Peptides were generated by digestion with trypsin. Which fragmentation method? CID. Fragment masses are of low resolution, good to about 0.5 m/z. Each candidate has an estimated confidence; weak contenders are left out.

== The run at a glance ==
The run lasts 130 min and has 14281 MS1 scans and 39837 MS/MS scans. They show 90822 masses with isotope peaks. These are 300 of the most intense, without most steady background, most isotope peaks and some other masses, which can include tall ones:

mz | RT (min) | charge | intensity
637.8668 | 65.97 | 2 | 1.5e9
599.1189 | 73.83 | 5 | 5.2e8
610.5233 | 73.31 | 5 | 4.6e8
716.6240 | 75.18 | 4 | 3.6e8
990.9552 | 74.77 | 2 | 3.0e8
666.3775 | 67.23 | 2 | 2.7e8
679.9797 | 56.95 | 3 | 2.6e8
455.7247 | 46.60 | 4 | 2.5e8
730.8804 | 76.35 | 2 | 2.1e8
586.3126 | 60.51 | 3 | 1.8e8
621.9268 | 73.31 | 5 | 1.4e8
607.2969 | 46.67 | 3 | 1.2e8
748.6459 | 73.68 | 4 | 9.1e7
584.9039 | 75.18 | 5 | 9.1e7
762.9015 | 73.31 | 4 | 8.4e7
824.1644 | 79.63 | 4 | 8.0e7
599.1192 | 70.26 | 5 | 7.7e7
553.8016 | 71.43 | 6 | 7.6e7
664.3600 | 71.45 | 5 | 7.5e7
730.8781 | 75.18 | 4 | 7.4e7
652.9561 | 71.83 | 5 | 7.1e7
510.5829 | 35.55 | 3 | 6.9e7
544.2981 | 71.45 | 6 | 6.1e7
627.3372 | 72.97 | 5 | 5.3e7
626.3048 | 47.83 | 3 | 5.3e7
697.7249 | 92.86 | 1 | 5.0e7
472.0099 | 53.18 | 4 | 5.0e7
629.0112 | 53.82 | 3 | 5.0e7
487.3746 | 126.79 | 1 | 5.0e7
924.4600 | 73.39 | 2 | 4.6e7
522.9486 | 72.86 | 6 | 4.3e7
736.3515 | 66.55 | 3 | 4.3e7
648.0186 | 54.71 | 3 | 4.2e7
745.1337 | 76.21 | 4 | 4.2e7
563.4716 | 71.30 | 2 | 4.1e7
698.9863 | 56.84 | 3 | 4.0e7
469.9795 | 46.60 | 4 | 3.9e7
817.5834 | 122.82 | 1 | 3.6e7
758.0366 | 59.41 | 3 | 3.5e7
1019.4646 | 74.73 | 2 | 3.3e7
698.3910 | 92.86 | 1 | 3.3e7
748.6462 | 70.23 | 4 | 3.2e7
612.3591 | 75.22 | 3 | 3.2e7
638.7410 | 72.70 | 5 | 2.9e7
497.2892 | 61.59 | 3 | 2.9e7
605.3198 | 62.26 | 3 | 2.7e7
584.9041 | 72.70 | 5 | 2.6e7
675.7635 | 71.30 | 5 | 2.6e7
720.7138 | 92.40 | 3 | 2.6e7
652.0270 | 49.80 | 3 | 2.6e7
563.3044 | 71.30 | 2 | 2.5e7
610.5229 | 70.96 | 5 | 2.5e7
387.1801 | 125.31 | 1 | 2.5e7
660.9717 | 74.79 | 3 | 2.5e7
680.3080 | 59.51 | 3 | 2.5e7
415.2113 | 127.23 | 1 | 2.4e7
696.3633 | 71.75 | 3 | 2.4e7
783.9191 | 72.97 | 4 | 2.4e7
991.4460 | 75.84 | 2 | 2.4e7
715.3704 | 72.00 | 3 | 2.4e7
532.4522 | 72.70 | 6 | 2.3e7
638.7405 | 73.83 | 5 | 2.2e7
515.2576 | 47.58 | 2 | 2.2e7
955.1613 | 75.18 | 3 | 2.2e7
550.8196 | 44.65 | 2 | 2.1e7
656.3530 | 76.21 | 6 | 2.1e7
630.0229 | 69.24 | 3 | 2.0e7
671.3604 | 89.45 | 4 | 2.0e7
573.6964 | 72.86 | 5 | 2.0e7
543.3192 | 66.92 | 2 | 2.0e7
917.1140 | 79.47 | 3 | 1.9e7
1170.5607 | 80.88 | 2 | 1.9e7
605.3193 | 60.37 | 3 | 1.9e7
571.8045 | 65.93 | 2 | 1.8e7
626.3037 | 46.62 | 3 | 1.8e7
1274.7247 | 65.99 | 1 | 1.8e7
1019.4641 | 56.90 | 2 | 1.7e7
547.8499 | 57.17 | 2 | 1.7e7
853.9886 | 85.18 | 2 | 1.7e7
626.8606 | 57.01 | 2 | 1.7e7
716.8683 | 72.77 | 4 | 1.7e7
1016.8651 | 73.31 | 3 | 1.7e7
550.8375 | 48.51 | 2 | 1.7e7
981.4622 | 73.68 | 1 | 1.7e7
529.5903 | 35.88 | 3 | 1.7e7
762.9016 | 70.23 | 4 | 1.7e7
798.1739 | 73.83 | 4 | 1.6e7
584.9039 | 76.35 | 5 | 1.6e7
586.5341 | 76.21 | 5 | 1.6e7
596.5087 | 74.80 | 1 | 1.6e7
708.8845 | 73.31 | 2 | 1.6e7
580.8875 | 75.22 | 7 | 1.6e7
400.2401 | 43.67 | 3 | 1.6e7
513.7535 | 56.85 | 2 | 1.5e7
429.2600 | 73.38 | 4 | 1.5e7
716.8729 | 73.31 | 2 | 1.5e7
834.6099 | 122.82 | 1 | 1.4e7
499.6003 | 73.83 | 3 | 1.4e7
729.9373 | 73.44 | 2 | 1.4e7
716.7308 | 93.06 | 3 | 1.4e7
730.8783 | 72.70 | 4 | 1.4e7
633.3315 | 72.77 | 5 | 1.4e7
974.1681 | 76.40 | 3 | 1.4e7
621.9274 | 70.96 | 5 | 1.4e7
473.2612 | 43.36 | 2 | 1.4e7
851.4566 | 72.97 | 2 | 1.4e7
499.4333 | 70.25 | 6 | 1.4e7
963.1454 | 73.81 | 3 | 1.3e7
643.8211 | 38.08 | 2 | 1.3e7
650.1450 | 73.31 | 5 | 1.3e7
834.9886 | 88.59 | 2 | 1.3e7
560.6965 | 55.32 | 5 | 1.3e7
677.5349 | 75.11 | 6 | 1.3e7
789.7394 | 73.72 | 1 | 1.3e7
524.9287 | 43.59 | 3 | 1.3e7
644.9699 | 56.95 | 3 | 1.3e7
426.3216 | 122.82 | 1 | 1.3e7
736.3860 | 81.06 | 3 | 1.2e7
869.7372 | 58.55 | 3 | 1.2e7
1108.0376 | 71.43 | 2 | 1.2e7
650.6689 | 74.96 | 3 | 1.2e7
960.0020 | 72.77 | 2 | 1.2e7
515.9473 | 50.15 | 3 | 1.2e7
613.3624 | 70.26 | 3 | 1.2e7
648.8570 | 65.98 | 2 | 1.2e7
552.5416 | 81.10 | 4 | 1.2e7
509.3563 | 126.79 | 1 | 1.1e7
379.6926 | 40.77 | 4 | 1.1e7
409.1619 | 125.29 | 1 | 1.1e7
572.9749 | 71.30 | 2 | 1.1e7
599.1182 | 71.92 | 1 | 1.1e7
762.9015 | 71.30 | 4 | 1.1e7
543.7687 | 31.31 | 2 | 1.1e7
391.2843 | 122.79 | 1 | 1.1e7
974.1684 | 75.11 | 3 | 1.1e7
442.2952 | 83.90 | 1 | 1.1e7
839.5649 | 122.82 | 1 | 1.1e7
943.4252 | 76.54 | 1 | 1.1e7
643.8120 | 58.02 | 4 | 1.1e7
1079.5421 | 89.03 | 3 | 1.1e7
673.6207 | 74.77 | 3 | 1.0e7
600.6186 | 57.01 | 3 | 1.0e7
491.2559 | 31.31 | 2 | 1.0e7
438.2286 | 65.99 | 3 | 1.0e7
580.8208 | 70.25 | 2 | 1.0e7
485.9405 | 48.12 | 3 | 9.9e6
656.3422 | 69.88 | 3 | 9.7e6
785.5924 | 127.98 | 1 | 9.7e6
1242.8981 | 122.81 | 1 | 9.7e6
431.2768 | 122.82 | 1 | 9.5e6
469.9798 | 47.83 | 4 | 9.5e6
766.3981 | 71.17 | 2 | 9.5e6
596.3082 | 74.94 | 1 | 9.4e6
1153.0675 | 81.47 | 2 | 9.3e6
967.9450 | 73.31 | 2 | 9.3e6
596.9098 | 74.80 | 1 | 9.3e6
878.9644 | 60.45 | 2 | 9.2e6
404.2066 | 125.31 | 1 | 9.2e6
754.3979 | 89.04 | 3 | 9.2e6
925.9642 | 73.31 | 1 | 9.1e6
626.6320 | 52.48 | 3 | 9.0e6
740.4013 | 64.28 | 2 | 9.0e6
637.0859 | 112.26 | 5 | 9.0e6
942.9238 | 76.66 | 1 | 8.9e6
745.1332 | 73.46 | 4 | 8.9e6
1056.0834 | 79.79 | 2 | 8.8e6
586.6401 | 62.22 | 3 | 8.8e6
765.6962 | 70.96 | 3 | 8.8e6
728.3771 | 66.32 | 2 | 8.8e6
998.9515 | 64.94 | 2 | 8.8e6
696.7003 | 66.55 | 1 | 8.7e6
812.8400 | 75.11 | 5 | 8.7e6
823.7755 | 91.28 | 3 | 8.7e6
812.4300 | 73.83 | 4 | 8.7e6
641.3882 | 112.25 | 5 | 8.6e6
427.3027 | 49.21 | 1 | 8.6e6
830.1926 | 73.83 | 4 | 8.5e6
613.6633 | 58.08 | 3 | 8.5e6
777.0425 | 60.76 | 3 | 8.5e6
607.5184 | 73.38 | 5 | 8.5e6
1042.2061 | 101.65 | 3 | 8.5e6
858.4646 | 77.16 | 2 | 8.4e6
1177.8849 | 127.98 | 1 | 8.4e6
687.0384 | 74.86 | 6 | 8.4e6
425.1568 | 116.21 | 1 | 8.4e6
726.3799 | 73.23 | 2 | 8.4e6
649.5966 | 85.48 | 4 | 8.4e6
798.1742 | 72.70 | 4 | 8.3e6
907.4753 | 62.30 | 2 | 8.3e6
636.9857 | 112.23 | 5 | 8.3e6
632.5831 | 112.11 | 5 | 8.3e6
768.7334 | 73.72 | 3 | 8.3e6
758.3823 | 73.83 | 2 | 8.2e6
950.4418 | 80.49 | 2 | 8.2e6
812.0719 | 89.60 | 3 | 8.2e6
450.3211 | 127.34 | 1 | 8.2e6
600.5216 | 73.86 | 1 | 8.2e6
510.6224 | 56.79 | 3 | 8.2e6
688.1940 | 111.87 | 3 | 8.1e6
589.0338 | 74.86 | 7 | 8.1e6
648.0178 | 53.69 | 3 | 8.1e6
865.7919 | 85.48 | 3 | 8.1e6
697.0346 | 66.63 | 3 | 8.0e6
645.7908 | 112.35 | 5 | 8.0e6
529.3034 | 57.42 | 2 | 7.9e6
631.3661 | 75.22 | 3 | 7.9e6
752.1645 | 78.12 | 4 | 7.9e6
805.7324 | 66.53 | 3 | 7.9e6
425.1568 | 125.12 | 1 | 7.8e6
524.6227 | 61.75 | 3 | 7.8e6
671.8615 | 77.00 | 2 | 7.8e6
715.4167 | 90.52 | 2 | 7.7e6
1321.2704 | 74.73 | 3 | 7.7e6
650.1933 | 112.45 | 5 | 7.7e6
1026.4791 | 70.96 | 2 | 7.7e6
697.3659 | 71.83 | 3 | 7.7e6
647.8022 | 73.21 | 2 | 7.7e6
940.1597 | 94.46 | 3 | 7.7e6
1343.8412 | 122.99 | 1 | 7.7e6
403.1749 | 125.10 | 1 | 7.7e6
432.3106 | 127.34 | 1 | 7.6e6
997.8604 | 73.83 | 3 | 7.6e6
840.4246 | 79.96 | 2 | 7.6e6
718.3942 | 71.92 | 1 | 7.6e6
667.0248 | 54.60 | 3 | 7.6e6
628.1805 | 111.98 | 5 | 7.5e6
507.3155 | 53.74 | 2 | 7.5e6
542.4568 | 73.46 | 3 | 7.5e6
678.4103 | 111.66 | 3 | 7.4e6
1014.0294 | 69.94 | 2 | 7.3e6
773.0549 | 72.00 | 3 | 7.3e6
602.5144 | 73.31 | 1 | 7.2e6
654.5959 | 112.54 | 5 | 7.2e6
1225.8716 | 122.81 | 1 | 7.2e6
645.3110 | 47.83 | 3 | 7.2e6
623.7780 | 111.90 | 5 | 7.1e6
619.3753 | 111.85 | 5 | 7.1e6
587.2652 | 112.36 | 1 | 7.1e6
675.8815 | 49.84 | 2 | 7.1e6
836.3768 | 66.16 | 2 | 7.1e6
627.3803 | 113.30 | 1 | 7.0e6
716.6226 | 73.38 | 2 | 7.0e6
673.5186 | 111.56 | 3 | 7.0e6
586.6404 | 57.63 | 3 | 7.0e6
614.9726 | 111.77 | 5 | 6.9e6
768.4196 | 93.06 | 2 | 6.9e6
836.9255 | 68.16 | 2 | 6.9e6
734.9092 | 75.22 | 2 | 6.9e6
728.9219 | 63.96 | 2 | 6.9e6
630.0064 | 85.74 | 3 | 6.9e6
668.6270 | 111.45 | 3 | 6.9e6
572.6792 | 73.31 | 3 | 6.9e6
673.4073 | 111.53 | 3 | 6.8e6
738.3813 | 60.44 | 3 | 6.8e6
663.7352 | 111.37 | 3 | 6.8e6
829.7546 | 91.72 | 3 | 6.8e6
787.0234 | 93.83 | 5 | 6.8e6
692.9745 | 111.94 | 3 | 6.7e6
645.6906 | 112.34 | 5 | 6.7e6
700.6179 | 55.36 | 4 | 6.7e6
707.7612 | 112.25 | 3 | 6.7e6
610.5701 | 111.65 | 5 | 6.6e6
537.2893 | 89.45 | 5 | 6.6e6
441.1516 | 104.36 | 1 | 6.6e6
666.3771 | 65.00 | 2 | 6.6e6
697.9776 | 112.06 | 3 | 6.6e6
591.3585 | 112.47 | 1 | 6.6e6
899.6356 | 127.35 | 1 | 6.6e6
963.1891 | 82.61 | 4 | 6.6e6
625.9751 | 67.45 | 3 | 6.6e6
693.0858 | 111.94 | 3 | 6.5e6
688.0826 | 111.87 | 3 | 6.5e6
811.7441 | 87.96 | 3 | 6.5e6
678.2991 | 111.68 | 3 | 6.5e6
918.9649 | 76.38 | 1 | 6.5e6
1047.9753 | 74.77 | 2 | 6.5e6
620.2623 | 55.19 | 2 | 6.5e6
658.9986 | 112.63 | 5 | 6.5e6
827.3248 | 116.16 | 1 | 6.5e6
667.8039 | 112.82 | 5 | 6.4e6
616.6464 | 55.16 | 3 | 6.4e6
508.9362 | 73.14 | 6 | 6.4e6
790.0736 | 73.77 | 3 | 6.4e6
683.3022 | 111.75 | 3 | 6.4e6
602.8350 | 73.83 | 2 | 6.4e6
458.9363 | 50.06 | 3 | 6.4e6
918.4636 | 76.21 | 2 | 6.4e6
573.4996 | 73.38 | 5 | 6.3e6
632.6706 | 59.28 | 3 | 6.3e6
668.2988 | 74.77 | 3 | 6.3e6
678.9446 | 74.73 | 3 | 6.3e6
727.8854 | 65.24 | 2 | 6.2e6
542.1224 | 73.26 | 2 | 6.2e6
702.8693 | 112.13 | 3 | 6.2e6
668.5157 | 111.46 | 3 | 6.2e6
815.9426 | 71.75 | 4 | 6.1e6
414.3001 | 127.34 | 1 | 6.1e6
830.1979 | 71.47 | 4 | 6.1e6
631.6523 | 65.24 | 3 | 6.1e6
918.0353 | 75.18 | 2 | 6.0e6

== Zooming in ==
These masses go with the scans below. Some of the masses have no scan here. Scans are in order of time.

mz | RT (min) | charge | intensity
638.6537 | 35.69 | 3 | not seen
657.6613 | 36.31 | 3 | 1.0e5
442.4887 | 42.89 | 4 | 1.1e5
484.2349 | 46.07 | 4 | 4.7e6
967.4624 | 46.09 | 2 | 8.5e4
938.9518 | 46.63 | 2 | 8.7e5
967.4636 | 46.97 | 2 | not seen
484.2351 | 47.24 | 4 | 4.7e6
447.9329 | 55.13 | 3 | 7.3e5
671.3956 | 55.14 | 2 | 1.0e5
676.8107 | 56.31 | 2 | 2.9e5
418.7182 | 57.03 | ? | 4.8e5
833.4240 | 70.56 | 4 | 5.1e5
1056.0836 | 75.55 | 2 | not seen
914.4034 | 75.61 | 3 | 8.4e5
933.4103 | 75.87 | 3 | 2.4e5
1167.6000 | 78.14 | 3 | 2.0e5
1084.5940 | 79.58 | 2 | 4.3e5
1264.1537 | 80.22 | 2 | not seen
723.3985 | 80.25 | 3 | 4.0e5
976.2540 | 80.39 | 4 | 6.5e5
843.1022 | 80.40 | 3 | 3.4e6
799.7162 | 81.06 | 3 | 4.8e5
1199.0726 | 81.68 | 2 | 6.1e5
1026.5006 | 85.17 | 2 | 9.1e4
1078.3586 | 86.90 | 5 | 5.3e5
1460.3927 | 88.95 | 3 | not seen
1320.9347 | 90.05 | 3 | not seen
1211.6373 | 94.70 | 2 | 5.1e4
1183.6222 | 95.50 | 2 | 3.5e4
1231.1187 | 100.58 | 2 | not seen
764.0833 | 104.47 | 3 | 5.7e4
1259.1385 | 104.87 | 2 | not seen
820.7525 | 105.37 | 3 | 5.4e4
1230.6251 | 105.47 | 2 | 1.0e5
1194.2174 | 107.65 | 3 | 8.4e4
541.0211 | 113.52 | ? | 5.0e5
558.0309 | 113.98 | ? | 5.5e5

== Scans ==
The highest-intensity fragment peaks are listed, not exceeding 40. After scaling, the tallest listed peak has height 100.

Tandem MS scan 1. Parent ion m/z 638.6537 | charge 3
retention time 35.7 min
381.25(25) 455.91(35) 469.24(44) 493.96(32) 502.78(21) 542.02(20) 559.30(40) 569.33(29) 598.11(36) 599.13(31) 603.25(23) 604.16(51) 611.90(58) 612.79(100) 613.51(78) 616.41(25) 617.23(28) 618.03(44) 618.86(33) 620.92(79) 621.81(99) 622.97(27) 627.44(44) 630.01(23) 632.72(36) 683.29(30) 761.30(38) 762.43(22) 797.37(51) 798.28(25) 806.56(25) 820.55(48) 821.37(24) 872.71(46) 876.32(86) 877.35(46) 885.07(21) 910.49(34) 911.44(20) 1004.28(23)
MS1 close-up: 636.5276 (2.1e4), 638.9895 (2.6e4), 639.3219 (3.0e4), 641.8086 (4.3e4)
Interpretation: AVNREINLQDYEGHQK 99%
Peak assignments: y6++ (381.25); b8++ (455.91); y4 (469.24); y8++ (502.78); y9++ (559.30); y5 (598.11); y10++ (616.41); parent-H2O+++ (632.72); b6 (683.29); y6 (761.30); y6 13C (762.43); b7 (797.37); b7 13C (798.28); y13-H2O++ (806.56); b14++ (820.55); y14++ (872.71); y7 (876.32); y7 13C (877.35); b8 (910.49); b8 13C (911.44); y8 (1004.28)

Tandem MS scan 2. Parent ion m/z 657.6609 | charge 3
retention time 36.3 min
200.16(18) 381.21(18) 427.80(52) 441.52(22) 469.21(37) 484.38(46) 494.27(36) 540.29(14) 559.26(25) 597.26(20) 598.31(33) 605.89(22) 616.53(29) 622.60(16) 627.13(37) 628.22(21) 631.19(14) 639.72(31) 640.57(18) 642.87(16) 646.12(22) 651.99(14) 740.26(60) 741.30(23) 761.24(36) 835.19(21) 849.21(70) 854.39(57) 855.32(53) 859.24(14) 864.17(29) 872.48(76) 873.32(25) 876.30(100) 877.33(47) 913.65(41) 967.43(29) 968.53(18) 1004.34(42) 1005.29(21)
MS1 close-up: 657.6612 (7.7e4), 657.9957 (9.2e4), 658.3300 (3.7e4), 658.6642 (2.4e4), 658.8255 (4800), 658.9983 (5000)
Relative to scan 1, this peptide measures about 57.02 Da heavier. Recurring here: that scan's y5, y6, y6++, y7, y8, y9++, y10++ and y14++. Moved by the same mass, divided by the ion's charge: that scan's b6 to 740.26, b7 to 854.39, b8 to 967.43, b8++ to 484.38, b14++ to 849.21.
Interpretation: (cam)-AVNREINLQDYEGHQK 65%; else something unlisted 35%
Peak assignments: y6++ (381.21); b7++ (427.80); y4 (469.21); b8++ (484.38); y9++ (559.26); b10-NH3++ or b10-H2O++ (597.26); y5 (598.31); b10++ (605.89); y10++ (616.53); b5 (627.13); b6 (740.26); b6 13C (741.30); y6 (761.24); b14++ (849.21); b7 (854.39); y7-NH3 (859.24); y14++ (872.48); y7 (876.30); y7 13C (877.33); b8 (967.43); b8 13C (968.53); y8 (1004.34); y8 13C (1005.29)

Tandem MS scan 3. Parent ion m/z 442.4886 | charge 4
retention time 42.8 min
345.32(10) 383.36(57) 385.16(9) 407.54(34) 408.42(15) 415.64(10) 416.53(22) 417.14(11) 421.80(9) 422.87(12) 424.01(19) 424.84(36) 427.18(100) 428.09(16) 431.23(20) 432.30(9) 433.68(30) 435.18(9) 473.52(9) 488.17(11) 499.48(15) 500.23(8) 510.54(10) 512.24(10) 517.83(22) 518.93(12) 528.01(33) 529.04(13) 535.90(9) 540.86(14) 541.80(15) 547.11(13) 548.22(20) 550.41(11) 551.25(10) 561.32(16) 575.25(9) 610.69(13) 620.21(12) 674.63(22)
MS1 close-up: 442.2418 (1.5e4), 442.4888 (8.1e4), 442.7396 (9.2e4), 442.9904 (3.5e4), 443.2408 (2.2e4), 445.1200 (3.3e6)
Interpretation: unidentified

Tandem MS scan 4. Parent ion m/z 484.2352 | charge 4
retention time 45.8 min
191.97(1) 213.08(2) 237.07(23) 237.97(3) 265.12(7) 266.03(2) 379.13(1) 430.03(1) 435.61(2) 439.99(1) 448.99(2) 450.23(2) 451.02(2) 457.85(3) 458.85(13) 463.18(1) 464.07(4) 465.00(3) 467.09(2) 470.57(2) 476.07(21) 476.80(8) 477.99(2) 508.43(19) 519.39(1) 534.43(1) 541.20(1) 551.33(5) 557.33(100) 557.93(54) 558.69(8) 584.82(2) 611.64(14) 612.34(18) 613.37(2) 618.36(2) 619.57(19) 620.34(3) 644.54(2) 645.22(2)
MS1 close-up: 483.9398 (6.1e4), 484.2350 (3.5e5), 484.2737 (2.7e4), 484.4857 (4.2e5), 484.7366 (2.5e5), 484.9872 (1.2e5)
Interpretation: TYFPHFDVSH(cam)GSAQVKG 25%; else TYFPH(cam)FDVSHGSAQVKG 20%; else TYFPHFDVSHGSAQVK(cam)G 10%; else (cam)-TYFPHFDVSHGSAQVKG 10%; else something unlisted 35%
These differ only in where the modification sits.
Peak assignments (top candidate): a2 (237.07); b2 (265.12); y13+++ (476.07); y14+++ (508.43); y15+++ (557.33); y16+++ (611.64)

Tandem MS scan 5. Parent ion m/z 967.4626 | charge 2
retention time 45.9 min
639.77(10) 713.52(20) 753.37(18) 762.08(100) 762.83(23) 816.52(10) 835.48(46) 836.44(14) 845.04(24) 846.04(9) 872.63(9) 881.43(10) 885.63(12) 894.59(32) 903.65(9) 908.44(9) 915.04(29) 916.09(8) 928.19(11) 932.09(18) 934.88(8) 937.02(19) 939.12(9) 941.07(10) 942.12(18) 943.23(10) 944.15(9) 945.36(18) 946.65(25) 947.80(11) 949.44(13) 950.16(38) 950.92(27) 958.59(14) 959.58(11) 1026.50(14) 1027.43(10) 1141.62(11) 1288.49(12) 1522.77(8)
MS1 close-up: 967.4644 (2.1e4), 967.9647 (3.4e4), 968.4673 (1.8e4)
Interpretation: TYFPHFDVSH(cam)GSAQVKG 35%; else something unlisted 65%
Peak assignments: y13++ (713.52); y14++ (762.08); b14++ (816.52); y15++ (835.48); b7 (908.44); parent-H2O++ (958.59); y10 (1026.50); y10 13C (1027.43); y11 (1141.62); y12 or b10 (1288.49); y14 (1522.77)

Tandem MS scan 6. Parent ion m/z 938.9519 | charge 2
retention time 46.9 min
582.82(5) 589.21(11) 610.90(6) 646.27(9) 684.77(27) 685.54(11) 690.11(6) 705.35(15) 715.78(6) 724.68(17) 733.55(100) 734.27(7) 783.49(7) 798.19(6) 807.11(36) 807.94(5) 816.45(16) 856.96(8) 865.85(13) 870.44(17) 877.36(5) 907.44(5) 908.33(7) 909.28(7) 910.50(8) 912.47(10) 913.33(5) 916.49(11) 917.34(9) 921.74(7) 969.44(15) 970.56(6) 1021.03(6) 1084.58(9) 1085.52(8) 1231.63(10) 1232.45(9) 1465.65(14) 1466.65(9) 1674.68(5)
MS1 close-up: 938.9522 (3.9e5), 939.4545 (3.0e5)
Interpretation: TYFPHFDVSHGSAQVKG 99%
Peak assignments: y6 (589.21); b5 or y7 (646.27); y13++ (684.77); y14++ (733.55); y8 (783.49); y15++ (807.11); y9 (870.44); b7 (908.33); y10 (969.44); y10 13C (970.56); y11 (1084.58); y12 or b10 (1231.63); y14 (1465.65); y14 13C (1466.65)

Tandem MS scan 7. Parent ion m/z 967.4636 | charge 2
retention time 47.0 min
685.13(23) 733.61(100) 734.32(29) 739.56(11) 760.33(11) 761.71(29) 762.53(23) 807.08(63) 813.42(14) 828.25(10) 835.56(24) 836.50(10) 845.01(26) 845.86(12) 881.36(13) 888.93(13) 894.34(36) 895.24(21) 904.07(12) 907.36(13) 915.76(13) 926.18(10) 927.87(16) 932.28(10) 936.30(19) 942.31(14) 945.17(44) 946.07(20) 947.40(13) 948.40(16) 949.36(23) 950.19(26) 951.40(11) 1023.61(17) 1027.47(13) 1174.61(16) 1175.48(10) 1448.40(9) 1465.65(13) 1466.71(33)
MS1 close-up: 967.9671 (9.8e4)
Interpretation: (cam)-TYFPHFDVSHGSAQVKG 40%; else something unlisted 60%
Peak assignments: y13++ or b5-H2O (685.13); y14++ (733.61); y15++ (807.08); b7-H2O (947.40); y14 (1465.65)

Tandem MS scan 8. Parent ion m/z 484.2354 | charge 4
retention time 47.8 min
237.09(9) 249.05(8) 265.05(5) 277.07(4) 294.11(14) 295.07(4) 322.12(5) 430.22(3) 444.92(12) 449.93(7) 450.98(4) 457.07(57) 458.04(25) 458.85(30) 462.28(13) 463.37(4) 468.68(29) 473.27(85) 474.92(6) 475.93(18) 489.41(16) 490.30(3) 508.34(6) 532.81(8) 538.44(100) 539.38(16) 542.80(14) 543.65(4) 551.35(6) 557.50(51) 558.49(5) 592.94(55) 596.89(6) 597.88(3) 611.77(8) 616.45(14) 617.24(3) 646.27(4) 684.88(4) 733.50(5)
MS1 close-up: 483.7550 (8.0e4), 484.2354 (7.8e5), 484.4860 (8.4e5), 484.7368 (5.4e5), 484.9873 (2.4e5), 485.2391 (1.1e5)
Relative to scan 6, this peptide measures about 57.02 Da heavier. The peaks in common include that scan's y13++ and y14++. Moved by the same mass: scan 6's y6 to 646.27 (y7 here).
Interpretation: (cam)-TYFPHFDVSHGSAQVKG 60%; else something unlisted 40%
Peak assignments: a2 (294.11); b2 (322.12); y13+++ (457.07); y14+++ (489.41); b8++ (532.81); y15+++ (538.44); y11++ (542.80); y16+++ (592.94); y12++ (616.45); y7 (646.27); y13++ (684.88); y14++ (733.50)

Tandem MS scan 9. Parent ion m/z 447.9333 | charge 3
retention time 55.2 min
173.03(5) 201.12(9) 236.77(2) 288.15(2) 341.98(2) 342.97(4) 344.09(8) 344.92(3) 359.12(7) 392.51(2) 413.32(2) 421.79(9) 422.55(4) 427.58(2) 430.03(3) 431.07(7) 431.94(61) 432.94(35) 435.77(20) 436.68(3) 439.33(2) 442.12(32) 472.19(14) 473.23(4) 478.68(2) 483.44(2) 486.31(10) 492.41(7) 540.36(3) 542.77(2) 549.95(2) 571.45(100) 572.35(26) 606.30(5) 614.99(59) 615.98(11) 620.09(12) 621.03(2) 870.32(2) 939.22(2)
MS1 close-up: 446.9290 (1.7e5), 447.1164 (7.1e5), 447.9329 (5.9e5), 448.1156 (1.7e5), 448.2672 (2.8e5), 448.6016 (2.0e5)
Interpretation: LSGLERDVLAIR 99%
Peak assignments: a2 (173.03); b2 (201.12); y4++ (236.77); y3 (359.12); y7++ (421.79); b8++ (435.77); parent-H2O+++ (442.12); y4 (472.19); y4 13C (473.23); y8++ (486.31); b9++ (492.41); y5 or y10++ (571.45); y11++ (614.99); b8 (870.32)

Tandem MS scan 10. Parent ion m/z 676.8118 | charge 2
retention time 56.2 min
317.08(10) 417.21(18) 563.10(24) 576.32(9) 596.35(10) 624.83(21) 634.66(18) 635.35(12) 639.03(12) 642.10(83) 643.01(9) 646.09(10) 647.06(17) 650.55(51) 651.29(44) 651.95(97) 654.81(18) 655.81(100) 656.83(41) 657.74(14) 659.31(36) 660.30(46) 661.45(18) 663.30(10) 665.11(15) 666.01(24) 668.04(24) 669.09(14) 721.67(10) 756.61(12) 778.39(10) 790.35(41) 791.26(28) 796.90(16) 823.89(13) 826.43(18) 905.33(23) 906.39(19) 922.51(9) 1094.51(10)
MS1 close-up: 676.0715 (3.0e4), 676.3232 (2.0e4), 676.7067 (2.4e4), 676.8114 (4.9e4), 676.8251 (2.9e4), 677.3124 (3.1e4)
Interpretation: (cam)-SDGMDPYIELR 40%; else SD(cam)GMDPYIELR 10%; else something unlisted 50%
These differ only in where the modification sits.
Peak assignments (top candidate): b3 (317.08); y3 (417.21); b5 (563.10); b6-H2O (642.10); b6-H2O 13C (643.01); b6 (660.30); b6 13C (661.45); parent-H2O++ (668.04); y6 (790.35); y7 (905.33)

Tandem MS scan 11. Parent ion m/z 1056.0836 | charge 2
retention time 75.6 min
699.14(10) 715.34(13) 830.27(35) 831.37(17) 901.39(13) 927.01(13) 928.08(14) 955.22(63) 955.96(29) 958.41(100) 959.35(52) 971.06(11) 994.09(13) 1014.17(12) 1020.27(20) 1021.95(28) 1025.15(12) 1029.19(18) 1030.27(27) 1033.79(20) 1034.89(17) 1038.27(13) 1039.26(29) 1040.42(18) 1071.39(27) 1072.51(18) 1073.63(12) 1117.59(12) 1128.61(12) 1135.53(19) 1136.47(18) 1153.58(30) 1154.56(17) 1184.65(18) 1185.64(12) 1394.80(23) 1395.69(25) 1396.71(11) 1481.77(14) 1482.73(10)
Interpretation: LTATAGDSPLLIGADNVLELK 90%
Peak assignments: b8-H2O (699.14); y6 (715.34); y7 (830.27); y7 13C (831.37); y8 (901.39); y9 (958.41); y9 13C (959.35); y10 (1071.39); y10 13C (1072.51); b12-H2O (1135.53); b12 (1153.58); b12 13C (1154.56); y11 (1184.65); y11 13C (1185.64); y13 (1394.80); y14 (1481.77); y14 13C (1482.73)

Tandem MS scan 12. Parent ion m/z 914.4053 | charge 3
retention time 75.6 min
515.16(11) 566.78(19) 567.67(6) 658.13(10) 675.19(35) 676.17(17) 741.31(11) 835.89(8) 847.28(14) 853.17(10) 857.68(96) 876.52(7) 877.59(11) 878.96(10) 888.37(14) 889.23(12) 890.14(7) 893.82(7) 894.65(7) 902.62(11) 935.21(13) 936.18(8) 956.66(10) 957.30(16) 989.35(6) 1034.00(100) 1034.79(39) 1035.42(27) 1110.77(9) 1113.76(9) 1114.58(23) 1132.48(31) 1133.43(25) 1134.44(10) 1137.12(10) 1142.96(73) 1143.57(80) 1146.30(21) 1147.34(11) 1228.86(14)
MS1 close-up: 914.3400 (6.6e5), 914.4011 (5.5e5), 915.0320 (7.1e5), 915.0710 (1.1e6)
Interpretation: LC(cam)QLC(cam)PGC(cam)GC(cam)SSTQPFFGYVGAFK 90%
Peak assignments: b4 (515.16); y10++ (566.78); b5-NH3 (658.13); b5 (675.19); b5 13C (676.17); y7 (741.31); y8 (888.37); y17++ (957.30); b8 (989.35); y19++ (1034.00); y9 (1035.42); b19++ (1110.77); y20++ (1113.76); y10 (1132.48); y10 13C (1133.43)

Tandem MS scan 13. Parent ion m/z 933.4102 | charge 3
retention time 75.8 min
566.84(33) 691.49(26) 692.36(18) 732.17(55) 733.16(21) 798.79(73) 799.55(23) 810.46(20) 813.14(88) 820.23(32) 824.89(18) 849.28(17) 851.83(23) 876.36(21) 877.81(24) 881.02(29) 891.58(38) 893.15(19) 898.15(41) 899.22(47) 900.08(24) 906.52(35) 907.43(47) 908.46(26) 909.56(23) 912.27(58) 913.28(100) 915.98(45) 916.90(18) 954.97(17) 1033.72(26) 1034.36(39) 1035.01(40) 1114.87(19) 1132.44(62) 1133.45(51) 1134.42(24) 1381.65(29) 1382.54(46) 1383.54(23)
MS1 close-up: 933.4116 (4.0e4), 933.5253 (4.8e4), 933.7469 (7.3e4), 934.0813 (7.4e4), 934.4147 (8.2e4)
Interpretation: (cam)-LC(cam)QLC(cam)PGC(cam)GC(cam)SSTQPFFGYVGAFK 40%; else something unlisted 60%
Peak assignments: y10++ (566.84); b5 (732.17); b5 13C (733.16); b14-H2O++ (824.89); y19++ (1034.36); y10 (1132.44); y10 13C (1133.45)

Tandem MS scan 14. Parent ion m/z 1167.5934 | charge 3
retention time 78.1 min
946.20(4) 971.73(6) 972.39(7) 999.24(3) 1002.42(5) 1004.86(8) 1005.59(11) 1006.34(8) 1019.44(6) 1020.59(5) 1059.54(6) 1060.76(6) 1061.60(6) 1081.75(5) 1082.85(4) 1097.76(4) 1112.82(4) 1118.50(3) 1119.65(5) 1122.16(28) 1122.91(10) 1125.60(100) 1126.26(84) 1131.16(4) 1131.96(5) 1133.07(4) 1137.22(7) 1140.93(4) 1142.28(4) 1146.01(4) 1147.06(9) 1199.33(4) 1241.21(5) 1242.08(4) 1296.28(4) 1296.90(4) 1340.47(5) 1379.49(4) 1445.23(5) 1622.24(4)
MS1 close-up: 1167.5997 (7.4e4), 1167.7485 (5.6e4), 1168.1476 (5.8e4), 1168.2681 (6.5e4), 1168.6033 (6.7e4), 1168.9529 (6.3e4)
Interpretation: unknown

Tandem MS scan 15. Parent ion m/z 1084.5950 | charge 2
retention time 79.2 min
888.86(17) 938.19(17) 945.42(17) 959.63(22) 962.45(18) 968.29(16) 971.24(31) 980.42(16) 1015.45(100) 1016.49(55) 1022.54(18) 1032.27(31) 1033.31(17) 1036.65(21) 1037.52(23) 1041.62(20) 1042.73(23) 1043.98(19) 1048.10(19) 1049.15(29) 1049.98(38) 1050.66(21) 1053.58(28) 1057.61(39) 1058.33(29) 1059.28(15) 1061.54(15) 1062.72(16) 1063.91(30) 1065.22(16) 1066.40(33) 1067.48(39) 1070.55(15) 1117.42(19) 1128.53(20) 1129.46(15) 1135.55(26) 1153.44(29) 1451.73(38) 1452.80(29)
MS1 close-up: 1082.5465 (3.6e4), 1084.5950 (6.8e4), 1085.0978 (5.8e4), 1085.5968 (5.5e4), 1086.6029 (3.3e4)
Interpretation: LTATAGDSPLLIGAD(cam)NVLELK 20%; else LTATAGDSPLLIGADNVLE(cam)LK 15%; else something unlisted 65%
These differ only in where the modification sits.
Peak assignments (top candidate): y9 (1015.45); y9 13C (1016.49); b11-H2O (1022.54); y10 (1128.53); y10 13C (1129.46); b12-H2O (1135.55); b12 (1153.44); y13 (1451.73); y13 13C (1452.80)

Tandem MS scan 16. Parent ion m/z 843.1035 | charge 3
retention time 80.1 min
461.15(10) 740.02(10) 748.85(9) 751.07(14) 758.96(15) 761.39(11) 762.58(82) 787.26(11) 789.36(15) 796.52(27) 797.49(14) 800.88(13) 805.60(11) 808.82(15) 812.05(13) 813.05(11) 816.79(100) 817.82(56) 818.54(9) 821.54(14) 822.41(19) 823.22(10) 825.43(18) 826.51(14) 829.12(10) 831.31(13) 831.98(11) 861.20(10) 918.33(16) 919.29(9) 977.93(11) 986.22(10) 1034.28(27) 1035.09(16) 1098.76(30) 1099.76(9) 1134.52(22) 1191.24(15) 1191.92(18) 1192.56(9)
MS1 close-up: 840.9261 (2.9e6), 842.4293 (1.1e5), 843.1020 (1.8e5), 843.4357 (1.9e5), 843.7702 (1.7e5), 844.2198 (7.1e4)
Interpretation: AYFLDGSLLKETGTLESQLEANK 90%
Peak assignments: y4 (461.15); b14-H2O++ (740.02); b14++ (748.85); y7 (789.36); b15-H2O++ (796.52); b15++ (805.60); y15++ (831.31); y8 (918.33); y8 13C (919.29); b18++ (977.93); b19++ (1034.28); b20++ (1098.76); b21++ (1134.52); b22++ (1191.24)

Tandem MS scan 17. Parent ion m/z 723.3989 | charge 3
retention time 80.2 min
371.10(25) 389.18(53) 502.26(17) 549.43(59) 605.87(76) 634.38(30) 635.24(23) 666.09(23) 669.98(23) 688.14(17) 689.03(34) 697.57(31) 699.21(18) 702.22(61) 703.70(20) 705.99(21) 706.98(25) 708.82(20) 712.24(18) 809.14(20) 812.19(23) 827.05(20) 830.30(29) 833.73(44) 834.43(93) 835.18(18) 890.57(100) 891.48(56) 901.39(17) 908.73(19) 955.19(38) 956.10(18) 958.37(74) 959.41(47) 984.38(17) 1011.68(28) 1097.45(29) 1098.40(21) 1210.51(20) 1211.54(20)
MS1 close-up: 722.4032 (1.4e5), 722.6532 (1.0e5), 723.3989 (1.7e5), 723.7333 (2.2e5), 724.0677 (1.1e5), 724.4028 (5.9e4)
Interpretation: LTATAGD(cam)SPLLIGADNVLELK 40%; else (cam)-LTATAGDSPLLIGADNVLELK 30%; else something unlisted 30%
These differ only in where the modification sits.
Peak assignments (top candidate): y3-H2O (371.10); y3 (389.18); y4 (502.26); b11++ (549.43); b12++ (605.87); b13++ (634.38); b14++ (669.98); y13++ (697.57); y7 (830.30); b17++ (834.43); b18++ (890.57); y8 (901.39); b19++ (955.19); y9 (958.37); y9 13C (959.41); b10 (984.38); b20++ (1011.68); b11 (1097.45); b11 13C (1098.40); b12 (1210.51)

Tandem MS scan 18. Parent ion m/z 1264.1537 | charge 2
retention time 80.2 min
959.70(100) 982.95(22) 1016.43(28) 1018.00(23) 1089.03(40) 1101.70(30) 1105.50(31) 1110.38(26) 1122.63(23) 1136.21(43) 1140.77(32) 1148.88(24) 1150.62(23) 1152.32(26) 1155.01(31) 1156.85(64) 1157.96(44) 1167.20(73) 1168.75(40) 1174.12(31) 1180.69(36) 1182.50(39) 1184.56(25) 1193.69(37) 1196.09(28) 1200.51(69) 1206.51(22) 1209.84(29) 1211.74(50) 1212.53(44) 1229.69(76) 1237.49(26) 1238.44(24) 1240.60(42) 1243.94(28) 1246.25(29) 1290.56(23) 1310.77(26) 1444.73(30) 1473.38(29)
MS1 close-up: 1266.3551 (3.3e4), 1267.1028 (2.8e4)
Interpretation: AYFLDGSLLKETGTLESQLEANK 60%; else something unlisted 40%
Peak assignments: y18++ (959.70); b11 (1237.49); b11 13C (1238.44); y12 (1290.56)

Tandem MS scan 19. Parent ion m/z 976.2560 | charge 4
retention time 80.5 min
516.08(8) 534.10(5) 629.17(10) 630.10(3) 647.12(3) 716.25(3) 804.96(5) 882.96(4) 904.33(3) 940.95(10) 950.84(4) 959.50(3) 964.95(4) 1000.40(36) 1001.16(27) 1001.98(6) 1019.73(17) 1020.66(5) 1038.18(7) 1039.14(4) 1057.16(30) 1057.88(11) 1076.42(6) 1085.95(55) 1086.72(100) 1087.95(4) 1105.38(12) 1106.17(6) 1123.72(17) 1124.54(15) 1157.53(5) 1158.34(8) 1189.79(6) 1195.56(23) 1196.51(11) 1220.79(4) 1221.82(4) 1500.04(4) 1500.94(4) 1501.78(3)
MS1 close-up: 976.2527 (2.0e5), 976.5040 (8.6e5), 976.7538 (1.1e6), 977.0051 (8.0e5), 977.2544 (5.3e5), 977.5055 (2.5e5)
Interpretation: (cam)-C(cam)TNTISGIPFNSISLVNVYRPGVHC(cam)ADVEVIATLK 35%; else something unlisted 65%
Peak assignments: b4 (534.10); b5-H2O (629.17); b5-H2O 13C (630.10); b5 (647.12); b6-H2O (716.25); y15++ (804.96); y16++ (882.96); b8 (904.33); y27+++ (1000.40); y29+++ (1057.16); y30+++ (1085.95); b29+++ (1086.72); y31+++ (1123.72); y33+++ (1195.56); y22++ (1220.79); y27++ (1500.04)

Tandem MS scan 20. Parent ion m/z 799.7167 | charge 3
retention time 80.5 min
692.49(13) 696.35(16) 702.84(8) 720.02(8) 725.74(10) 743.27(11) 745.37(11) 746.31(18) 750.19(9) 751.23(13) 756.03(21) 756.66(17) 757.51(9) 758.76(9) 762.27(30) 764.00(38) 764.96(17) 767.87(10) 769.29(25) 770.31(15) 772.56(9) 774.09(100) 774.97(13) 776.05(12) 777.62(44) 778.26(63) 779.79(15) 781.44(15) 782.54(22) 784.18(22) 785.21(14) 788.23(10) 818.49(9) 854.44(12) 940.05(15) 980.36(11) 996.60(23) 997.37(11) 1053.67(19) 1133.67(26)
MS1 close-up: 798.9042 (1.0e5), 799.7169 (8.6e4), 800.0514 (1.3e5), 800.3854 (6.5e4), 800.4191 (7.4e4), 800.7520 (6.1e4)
Interpretation: (cam)-EENVGLHQTLDQTLNELNC(cam)I 20%; else EENVGLH(cam)QTLDQTLNELNC(cam)I 10%; else something unlisted 70%
These differ only in where the modification sits.
Peak assignments (top candidate): y6-NH3 (745.37); y6 (762.27); b14++ or b7-H2O (818.49); b16++ (940.05); b17++ (996.60); b18++ (1053.67); b19++ (1133.67)

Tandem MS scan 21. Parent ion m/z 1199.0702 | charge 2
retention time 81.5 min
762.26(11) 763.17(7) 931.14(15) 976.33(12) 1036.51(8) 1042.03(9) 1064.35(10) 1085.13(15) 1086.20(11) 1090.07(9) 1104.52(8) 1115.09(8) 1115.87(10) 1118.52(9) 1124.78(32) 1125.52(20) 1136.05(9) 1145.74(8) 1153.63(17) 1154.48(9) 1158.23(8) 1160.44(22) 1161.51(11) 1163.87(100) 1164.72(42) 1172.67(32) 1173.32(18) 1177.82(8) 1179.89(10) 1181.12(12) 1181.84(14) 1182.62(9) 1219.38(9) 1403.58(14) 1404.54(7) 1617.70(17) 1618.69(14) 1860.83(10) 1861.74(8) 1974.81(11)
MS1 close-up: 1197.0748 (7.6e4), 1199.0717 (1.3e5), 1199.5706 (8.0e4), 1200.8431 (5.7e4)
Interpretation: (cam)-EENVGLHQTLDQTLNELNC(cam)I 20%; else EENVGLH(cam)QTLDQTLNELNC(cam)I 10%; else something unlisted 70%
These differ only in where the modification sits.
Peak assignments (top candidate): y6 (762.26); y6 13C (763.17); y8 (976.33); y9 (1104.52); b19-H2O++ (1124.78); b10-H2O (1160.44); y10 (1219.38); b12-H2O (1403.58); b14-H2O (1617.70); b14-H2O 13C (1618.69); b16-H2O (1860.83); b17-NH3 (1974.81)

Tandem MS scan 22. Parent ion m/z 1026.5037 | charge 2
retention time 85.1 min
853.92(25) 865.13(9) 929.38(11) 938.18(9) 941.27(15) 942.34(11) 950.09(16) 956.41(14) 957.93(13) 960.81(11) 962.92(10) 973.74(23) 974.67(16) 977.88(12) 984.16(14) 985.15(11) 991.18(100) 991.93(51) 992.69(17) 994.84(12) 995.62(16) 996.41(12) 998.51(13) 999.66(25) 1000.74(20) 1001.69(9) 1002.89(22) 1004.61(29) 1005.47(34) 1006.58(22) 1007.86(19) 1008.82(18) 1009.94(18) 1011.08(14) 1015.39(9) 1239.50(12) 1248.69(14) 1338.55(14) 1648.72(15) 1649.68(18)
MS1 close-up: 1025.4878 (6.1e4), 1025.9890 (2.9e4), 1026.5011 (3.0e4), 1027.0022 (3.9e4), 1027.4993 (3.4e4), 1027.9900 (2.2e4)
Interpretation: (cam)-AFGAPNVVEDEIDQYLSK 35%; else something unlisted 65%
Peak assignments: y8 (995.62); y10 (1239.50); y11 (1338.55); y14 (1648.72); y14 13C (1649.68)

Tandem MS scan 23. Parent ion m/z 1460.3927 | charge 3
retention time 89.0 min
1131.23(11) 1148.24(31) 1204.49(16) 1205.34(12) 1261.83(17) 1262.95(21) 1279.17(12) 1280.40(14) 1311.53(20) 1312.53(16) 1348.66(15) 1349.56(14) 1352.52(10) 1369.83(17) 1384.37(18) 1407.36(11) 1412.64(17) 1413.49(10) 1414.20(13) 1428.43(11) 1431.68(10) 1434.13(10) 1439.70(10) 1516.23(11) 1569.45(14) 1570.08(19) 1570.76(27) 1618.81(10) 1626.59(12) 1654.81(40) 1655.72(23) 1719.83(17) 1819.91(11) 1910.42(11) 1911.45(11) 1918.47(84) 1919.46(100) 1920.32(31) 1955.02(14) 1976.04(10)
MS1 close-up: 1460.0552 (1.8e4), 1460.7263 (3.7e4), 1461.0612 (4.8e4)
Interpretation: TQSNLPTSLEGLSNLSDVDLSC(cam)N(deam)DLTRVPEC(cam)LYTLPSLR 50%; else something unlisted 50%
Peak assignments: y19++ (1148.24); y20++ (1204.49); y11 (1348.66); y11 13C (1349.56); y37+++ (1384.37); y24++ (1412.64); b28++ (1516.23); y27++ (1570.08); y28++ (1626.59); y29++ (1654.81); y30++ (1719.83); y34++ (1918.47)

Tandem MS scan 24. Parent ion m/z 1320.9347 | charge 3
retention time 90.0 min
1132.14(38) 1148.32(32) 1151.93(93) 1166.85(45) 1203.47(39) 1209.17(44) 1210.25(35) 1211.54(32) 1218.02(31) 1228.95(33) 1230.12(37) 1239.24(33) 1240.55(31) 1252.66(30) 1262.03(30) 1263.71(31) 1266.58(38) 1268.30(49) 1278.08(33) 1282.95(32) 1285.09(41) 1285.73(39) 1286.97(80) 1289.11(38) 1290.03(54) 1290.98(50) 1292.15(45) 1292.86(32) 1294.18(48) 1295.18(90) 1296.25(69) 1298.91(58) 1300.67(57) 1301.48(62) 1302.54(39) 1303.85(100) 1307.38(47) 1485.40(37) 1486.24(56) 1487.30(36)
Interpretation: RSPLTIC(cam)YPEYTGSNTYEEAAAYIQC(cam)QFEDLNR via the M+1 peak 30%; else ADEDGEGIHPSAPHRNGGGGGGGGSGLHC(cam)AGNGGGGGGGPRVVR 20%; else something unlisted 50%
Peak assignments (top candidate): y20++ (1211.54); y25++ (1485.40)

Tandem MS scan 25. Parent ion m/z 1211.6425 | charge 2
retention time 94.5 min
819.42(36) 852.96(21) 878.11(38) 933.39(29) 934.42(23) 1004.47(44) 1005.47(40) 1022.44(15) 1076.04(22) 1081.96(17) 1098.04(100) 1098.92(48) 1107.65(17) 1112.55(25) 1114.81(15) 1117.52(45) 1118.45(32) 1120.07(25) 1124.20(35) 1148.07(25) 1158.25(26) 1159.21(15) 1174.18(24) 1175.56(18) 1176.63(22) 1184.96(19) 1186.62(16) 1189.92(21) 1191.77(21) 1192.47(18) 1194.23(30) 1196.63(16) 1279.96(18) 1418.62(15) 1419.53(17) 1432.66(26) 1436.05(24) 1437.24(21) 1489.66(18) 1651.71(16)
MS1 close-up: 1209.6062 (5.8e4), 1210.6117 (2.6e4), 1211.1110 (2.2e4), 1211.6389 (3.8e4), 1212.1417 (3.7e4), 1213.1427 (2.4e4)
Interpretation: unassigned

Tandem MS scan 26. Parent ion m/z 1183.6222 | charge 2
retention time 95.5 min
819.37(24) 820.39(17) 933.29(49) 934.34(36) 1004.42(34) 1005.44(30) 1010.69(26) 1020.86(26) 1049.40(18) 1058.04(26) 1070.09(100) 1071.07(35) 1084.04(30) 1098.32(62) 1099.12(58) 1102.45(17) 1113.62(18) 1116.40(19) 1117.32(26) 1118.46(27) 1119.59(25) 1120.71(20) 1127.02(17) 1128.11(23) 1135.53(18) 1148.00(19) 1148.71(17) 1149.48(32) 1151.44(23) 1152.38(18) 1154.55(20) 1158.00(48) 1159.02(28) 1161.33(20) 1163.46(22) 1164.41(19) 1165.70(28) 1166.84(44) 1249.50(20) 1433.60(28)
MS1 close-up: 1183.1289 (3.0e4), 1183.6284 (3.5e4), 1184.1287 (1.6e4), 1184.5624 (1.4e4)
Interpretation: GAVPYVQ(deam)AFDSLLANPVAEYLK 50%; else something unlisted 50%
Peak assignments: y7 (819.37); y8 (933.29); y9 (1004.42); b10 (1049.40); y19++ (1070.09); b11-H2O (1118.46); b12 (1249.50); b14 (1433.60)

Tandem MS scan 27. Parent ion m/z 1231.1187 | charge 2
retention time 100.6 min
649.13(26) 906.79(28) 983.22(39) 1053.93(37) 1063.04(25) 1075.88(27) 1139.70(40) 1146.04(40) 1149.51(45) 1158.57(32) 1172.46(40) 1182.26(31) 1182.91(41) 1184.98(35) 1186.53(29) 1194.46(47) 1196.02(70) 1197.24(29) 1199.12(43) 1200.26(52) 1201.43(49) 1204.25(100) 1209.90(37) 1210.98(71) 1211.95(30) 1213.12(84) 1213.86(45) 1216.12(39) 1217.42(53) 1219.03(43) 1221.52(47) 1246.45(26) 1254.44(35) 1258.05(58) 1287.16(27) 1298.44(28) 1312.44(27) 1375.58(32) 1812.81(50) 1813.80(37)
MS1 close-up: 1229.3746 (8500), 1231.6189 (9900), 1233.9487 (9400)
Interpretation: no reliable match

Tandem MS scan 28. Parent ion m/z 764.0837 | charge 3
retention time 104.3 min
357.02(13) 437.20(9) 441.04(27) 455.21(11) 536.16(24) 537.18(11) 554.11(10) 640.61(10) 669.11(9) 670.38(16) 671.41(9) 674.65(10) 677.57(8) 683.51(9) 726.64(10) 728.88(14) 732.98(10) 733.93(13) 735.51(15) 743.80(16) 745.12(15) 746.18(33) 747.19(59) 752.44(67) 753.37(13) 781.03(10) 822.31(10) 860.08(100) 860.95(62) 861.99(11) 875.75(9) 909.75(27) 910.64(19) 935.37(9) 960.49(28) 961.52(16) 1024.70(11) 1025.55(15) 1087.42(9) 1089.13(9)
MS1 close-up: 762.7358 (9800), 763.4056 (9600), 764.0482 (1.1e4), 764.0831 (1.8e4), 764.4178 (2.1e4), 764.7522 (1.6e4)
Interpretation: ELETVC(cam)NDVLALLD(cam)KFLIK 15%; else ELETVC(cam)NDVLALLDK(cam)FLIK 10%; else ELETVC(cam)ND(cam)VLALLDKFLIK 10%; else something unlisted 65%
These differ only in where the modification sits.
Peak assignments (top candidate): b4-H2O (455.21); y16+++ (640.61); b12-H2O++ (670.38); y17+++ (683.51); b14++ (822.31); y14++ (860.08); y15++ (909.75); y16++ (960.49); y17++ (1024.70)

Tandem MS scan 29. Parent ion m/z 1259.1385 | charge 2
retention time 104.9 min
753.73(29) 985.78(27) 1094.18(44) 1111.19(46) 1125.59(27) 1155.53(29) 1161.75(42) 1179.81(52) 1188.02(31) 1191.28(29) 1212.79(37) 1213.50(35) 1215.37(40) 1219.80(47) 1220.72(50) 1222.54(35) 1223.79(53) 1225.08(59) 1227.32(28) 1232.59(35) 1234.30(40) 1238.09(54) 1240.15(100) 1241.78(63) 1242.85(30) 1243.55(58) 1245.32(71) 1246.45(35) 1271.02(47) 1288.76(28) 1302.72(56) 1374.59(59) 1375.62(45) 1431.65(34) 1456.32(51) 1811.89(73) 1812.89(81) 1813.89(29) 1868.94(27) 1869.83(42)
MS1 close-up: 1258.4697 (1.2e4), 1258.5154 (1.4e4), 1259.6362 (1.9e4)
Interpretation: (cam)-GDDFLTPAGLVEPLVVDFGNAWK 30%; else GDDFLTPAGLVEPLVVD(cam)FGNAWK 5%; else something unlisted 65%
These differ only in where the modification sits.
Peak assignments (top candidate): b11-H2O (1125.59); y11 (1245.32); y11 13C (1246.45); y12 (1374.59); y12 13C (1375.62); y17 (1811.89); y17 13C (1812.89)

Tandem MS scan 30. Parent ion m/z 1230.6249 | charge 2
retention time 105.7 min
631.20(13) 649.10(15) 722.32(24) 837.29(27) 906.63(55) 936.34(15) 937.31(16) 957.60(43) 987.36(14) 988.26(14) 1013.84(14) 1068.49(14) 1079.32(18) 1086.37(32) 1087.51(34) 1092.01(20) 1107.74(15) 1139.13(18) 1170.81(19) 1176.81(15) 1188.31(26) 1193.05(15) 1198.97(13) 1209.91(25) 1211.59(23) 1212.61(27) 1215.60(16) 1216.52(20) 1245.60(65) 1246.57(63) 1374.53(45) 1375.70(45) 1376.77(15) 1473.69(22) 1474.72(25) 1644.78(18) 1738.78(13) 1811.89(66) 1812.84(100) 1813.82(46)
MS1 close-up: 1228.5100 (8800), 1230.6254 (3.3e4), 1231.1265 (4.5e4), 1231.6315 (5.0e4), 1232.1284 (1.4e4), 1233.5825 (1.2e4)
Interpretation: GDDFLTPAGLVEPLVVDFGNAWK 90%
Peak assignments: b6-H2O (631.20); b6 (649.10); y6 (722.32); y7 (837.29); y17++ (906.63); y8 (936.34); b10 (987.36); b11-H2O (1068.49); b11 (1086.37); y20++ (1087.51); y22-H2O++ (1193.05); b12 (1215.60); y11 (1245.60); y11 13C (1246.57); y12 (1374.53); y12 13C (1375.70); y13 (1473.69); y13 13C (1474.72); b17 (1738.78); y17 (1811.89)

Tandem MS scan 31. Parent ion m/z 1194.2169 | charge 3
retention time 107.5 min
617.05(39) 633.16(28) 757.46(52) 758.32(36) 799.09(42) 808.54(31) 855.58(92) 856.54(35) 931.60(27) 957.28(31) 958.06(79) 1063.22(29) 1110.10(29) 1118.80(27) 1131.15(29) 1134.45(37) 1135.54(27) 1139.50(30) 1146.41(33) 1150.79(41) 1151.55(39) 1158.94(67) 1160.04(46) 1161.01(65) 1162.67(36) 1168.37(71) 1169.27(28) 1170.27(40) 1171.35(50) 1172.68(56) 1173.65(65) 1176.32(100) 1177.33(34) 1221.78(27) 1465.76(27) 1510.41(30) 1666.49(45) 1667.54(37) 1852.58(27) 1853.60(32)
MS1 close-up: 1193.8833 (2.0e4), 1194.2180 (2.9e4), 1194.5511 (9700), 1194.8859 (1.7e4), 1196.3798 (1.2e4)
Interpretation: DSTLIMQLLRDNLTLWTSDTQGDEAEAGEGGEN via the M+1 peak 25%; else DSTLIMQLLRDN(deam)LTLWTSDTQGDEAEAGEGGEN 15%; else DSTLIMQ(deam)LLRDNLTLWTSDTQGDEAEAGEGGEN 10%; else something unlisted 50%
Peak assignments (top candidate): y7 (633.16); b13++ (757.46); b16++ (957.28); y12 (1134.45); y12 13C (1135.54); b10 (1171.35); y17 (1666.49); y17 13C (1667.54); y18 (1852.58); y18 13C (1853.60)

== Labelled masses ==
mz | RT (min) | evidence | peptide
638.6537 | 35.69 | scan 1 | AVNREINLQDYEGHQK
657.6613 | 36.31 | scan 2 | (cam)-AVNREINLQDYEGHQK (uncertain)
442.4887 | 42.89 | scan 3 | unknown
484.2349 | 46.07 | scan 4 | TYFPHFDVSH(cam)GSAQVKG (only a guess)
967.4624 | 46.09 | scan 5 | TYFPHFDVSH(cam)GSAQVKG (only a guess)
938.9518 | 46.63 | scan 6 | TYFPHFDVSHGSAQVKG
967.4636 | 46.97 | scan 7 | (cam)-TYFPHFDVSHGSAQVKG (only a guess)
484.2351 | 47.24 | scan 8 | (cam)-TYFPHFDVSHGSAQVKG (uncertain)
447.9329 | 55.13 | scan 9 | LSGLERDVLAIR
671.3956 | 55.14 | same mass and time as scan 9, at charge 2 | LSGLERDVLAIR
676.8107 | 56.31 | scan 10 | (cam)-SDGMDPYIELR (only a guess)
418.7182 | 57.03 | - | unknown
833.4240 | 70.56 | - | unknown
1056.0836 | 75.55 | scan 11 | LTATAGDSPLLIGADNVLELK
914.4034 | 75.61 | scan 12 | LC(cam)QLC(cam)PGC(cam)GC(cam)SSTQPFFGYVGAFK
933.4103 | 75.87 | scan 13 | (cam)-LC(cam)QLC(cam)PGC(cam)GC(cam)SSTQPFFGYVGAFK (only a guess)
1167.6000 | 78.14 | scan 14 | unknown
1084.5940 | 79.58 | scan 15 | LTATAGDSPLLIGAD(cam)NVLELK (only a guess)
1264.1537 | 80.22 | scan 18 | AYFLDGSLLKETGTLESQLEANK (uncertain)
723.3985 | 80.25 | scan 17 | LTATAGD(cam)SPLLIGADNVLELK (only a guess)
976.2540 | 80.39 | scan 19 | (cam)-C(cam)TNTISGIPFNSISLVNVYRPGVHC(cam)ADVEVIATLK (only a guess)
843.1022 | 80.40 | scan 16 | AYFLDGSLLKETGTLESQLEANK
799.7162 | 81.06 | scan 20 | (cam)-EENVGLHQTLDQTLNELNC(cam)I (only a guess)
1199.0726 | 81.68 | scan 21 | (cam)-EENVGLHQTLDQTLNELNC(cam)I (only a guess)
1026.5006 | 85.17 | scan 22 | (cam)-AFGAPNVVEDEIDQYLSK (only a guess)
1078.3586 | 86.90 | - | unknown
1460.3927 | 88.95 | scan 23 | TQSNLPTSLEGLSNLSDVDLSC(cam)N(deam)DLTRVPEC(cam)LYTLPSLR (uncertain)
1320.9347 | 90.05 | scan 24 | RSPLTIC(cam)YPEYTGSNTYEEAAAYIQC(cam)QFEDLNR via the M+1 peak (only a guess)
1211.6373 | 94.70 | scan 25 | unknown
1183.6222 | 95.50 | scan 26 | GAVPYVQ(deam)AFDSLLANPVAEYLK (uncertain)
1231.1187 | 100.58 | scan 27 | unknown
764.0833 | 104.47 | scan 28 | ELETVC(cam)NDVLALLD(cam)KFLIK (only a guess)
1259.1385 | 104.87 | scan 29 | (cam)-GDDFLTPAGLVEPLVVDFGNAWK (only a guess)
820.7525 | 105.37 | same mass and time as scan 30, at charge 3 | GDDFLTPAGLVEPLVVDFGNAWK
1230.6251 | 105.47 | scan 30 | GDDFLTPAGLVEPLVVDFGNAWK
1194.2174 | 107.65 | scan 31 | DSTLIMQLLRDNLTLWTSDTQGDEAEAGEGGEN via the M+1 peak (only a guess)
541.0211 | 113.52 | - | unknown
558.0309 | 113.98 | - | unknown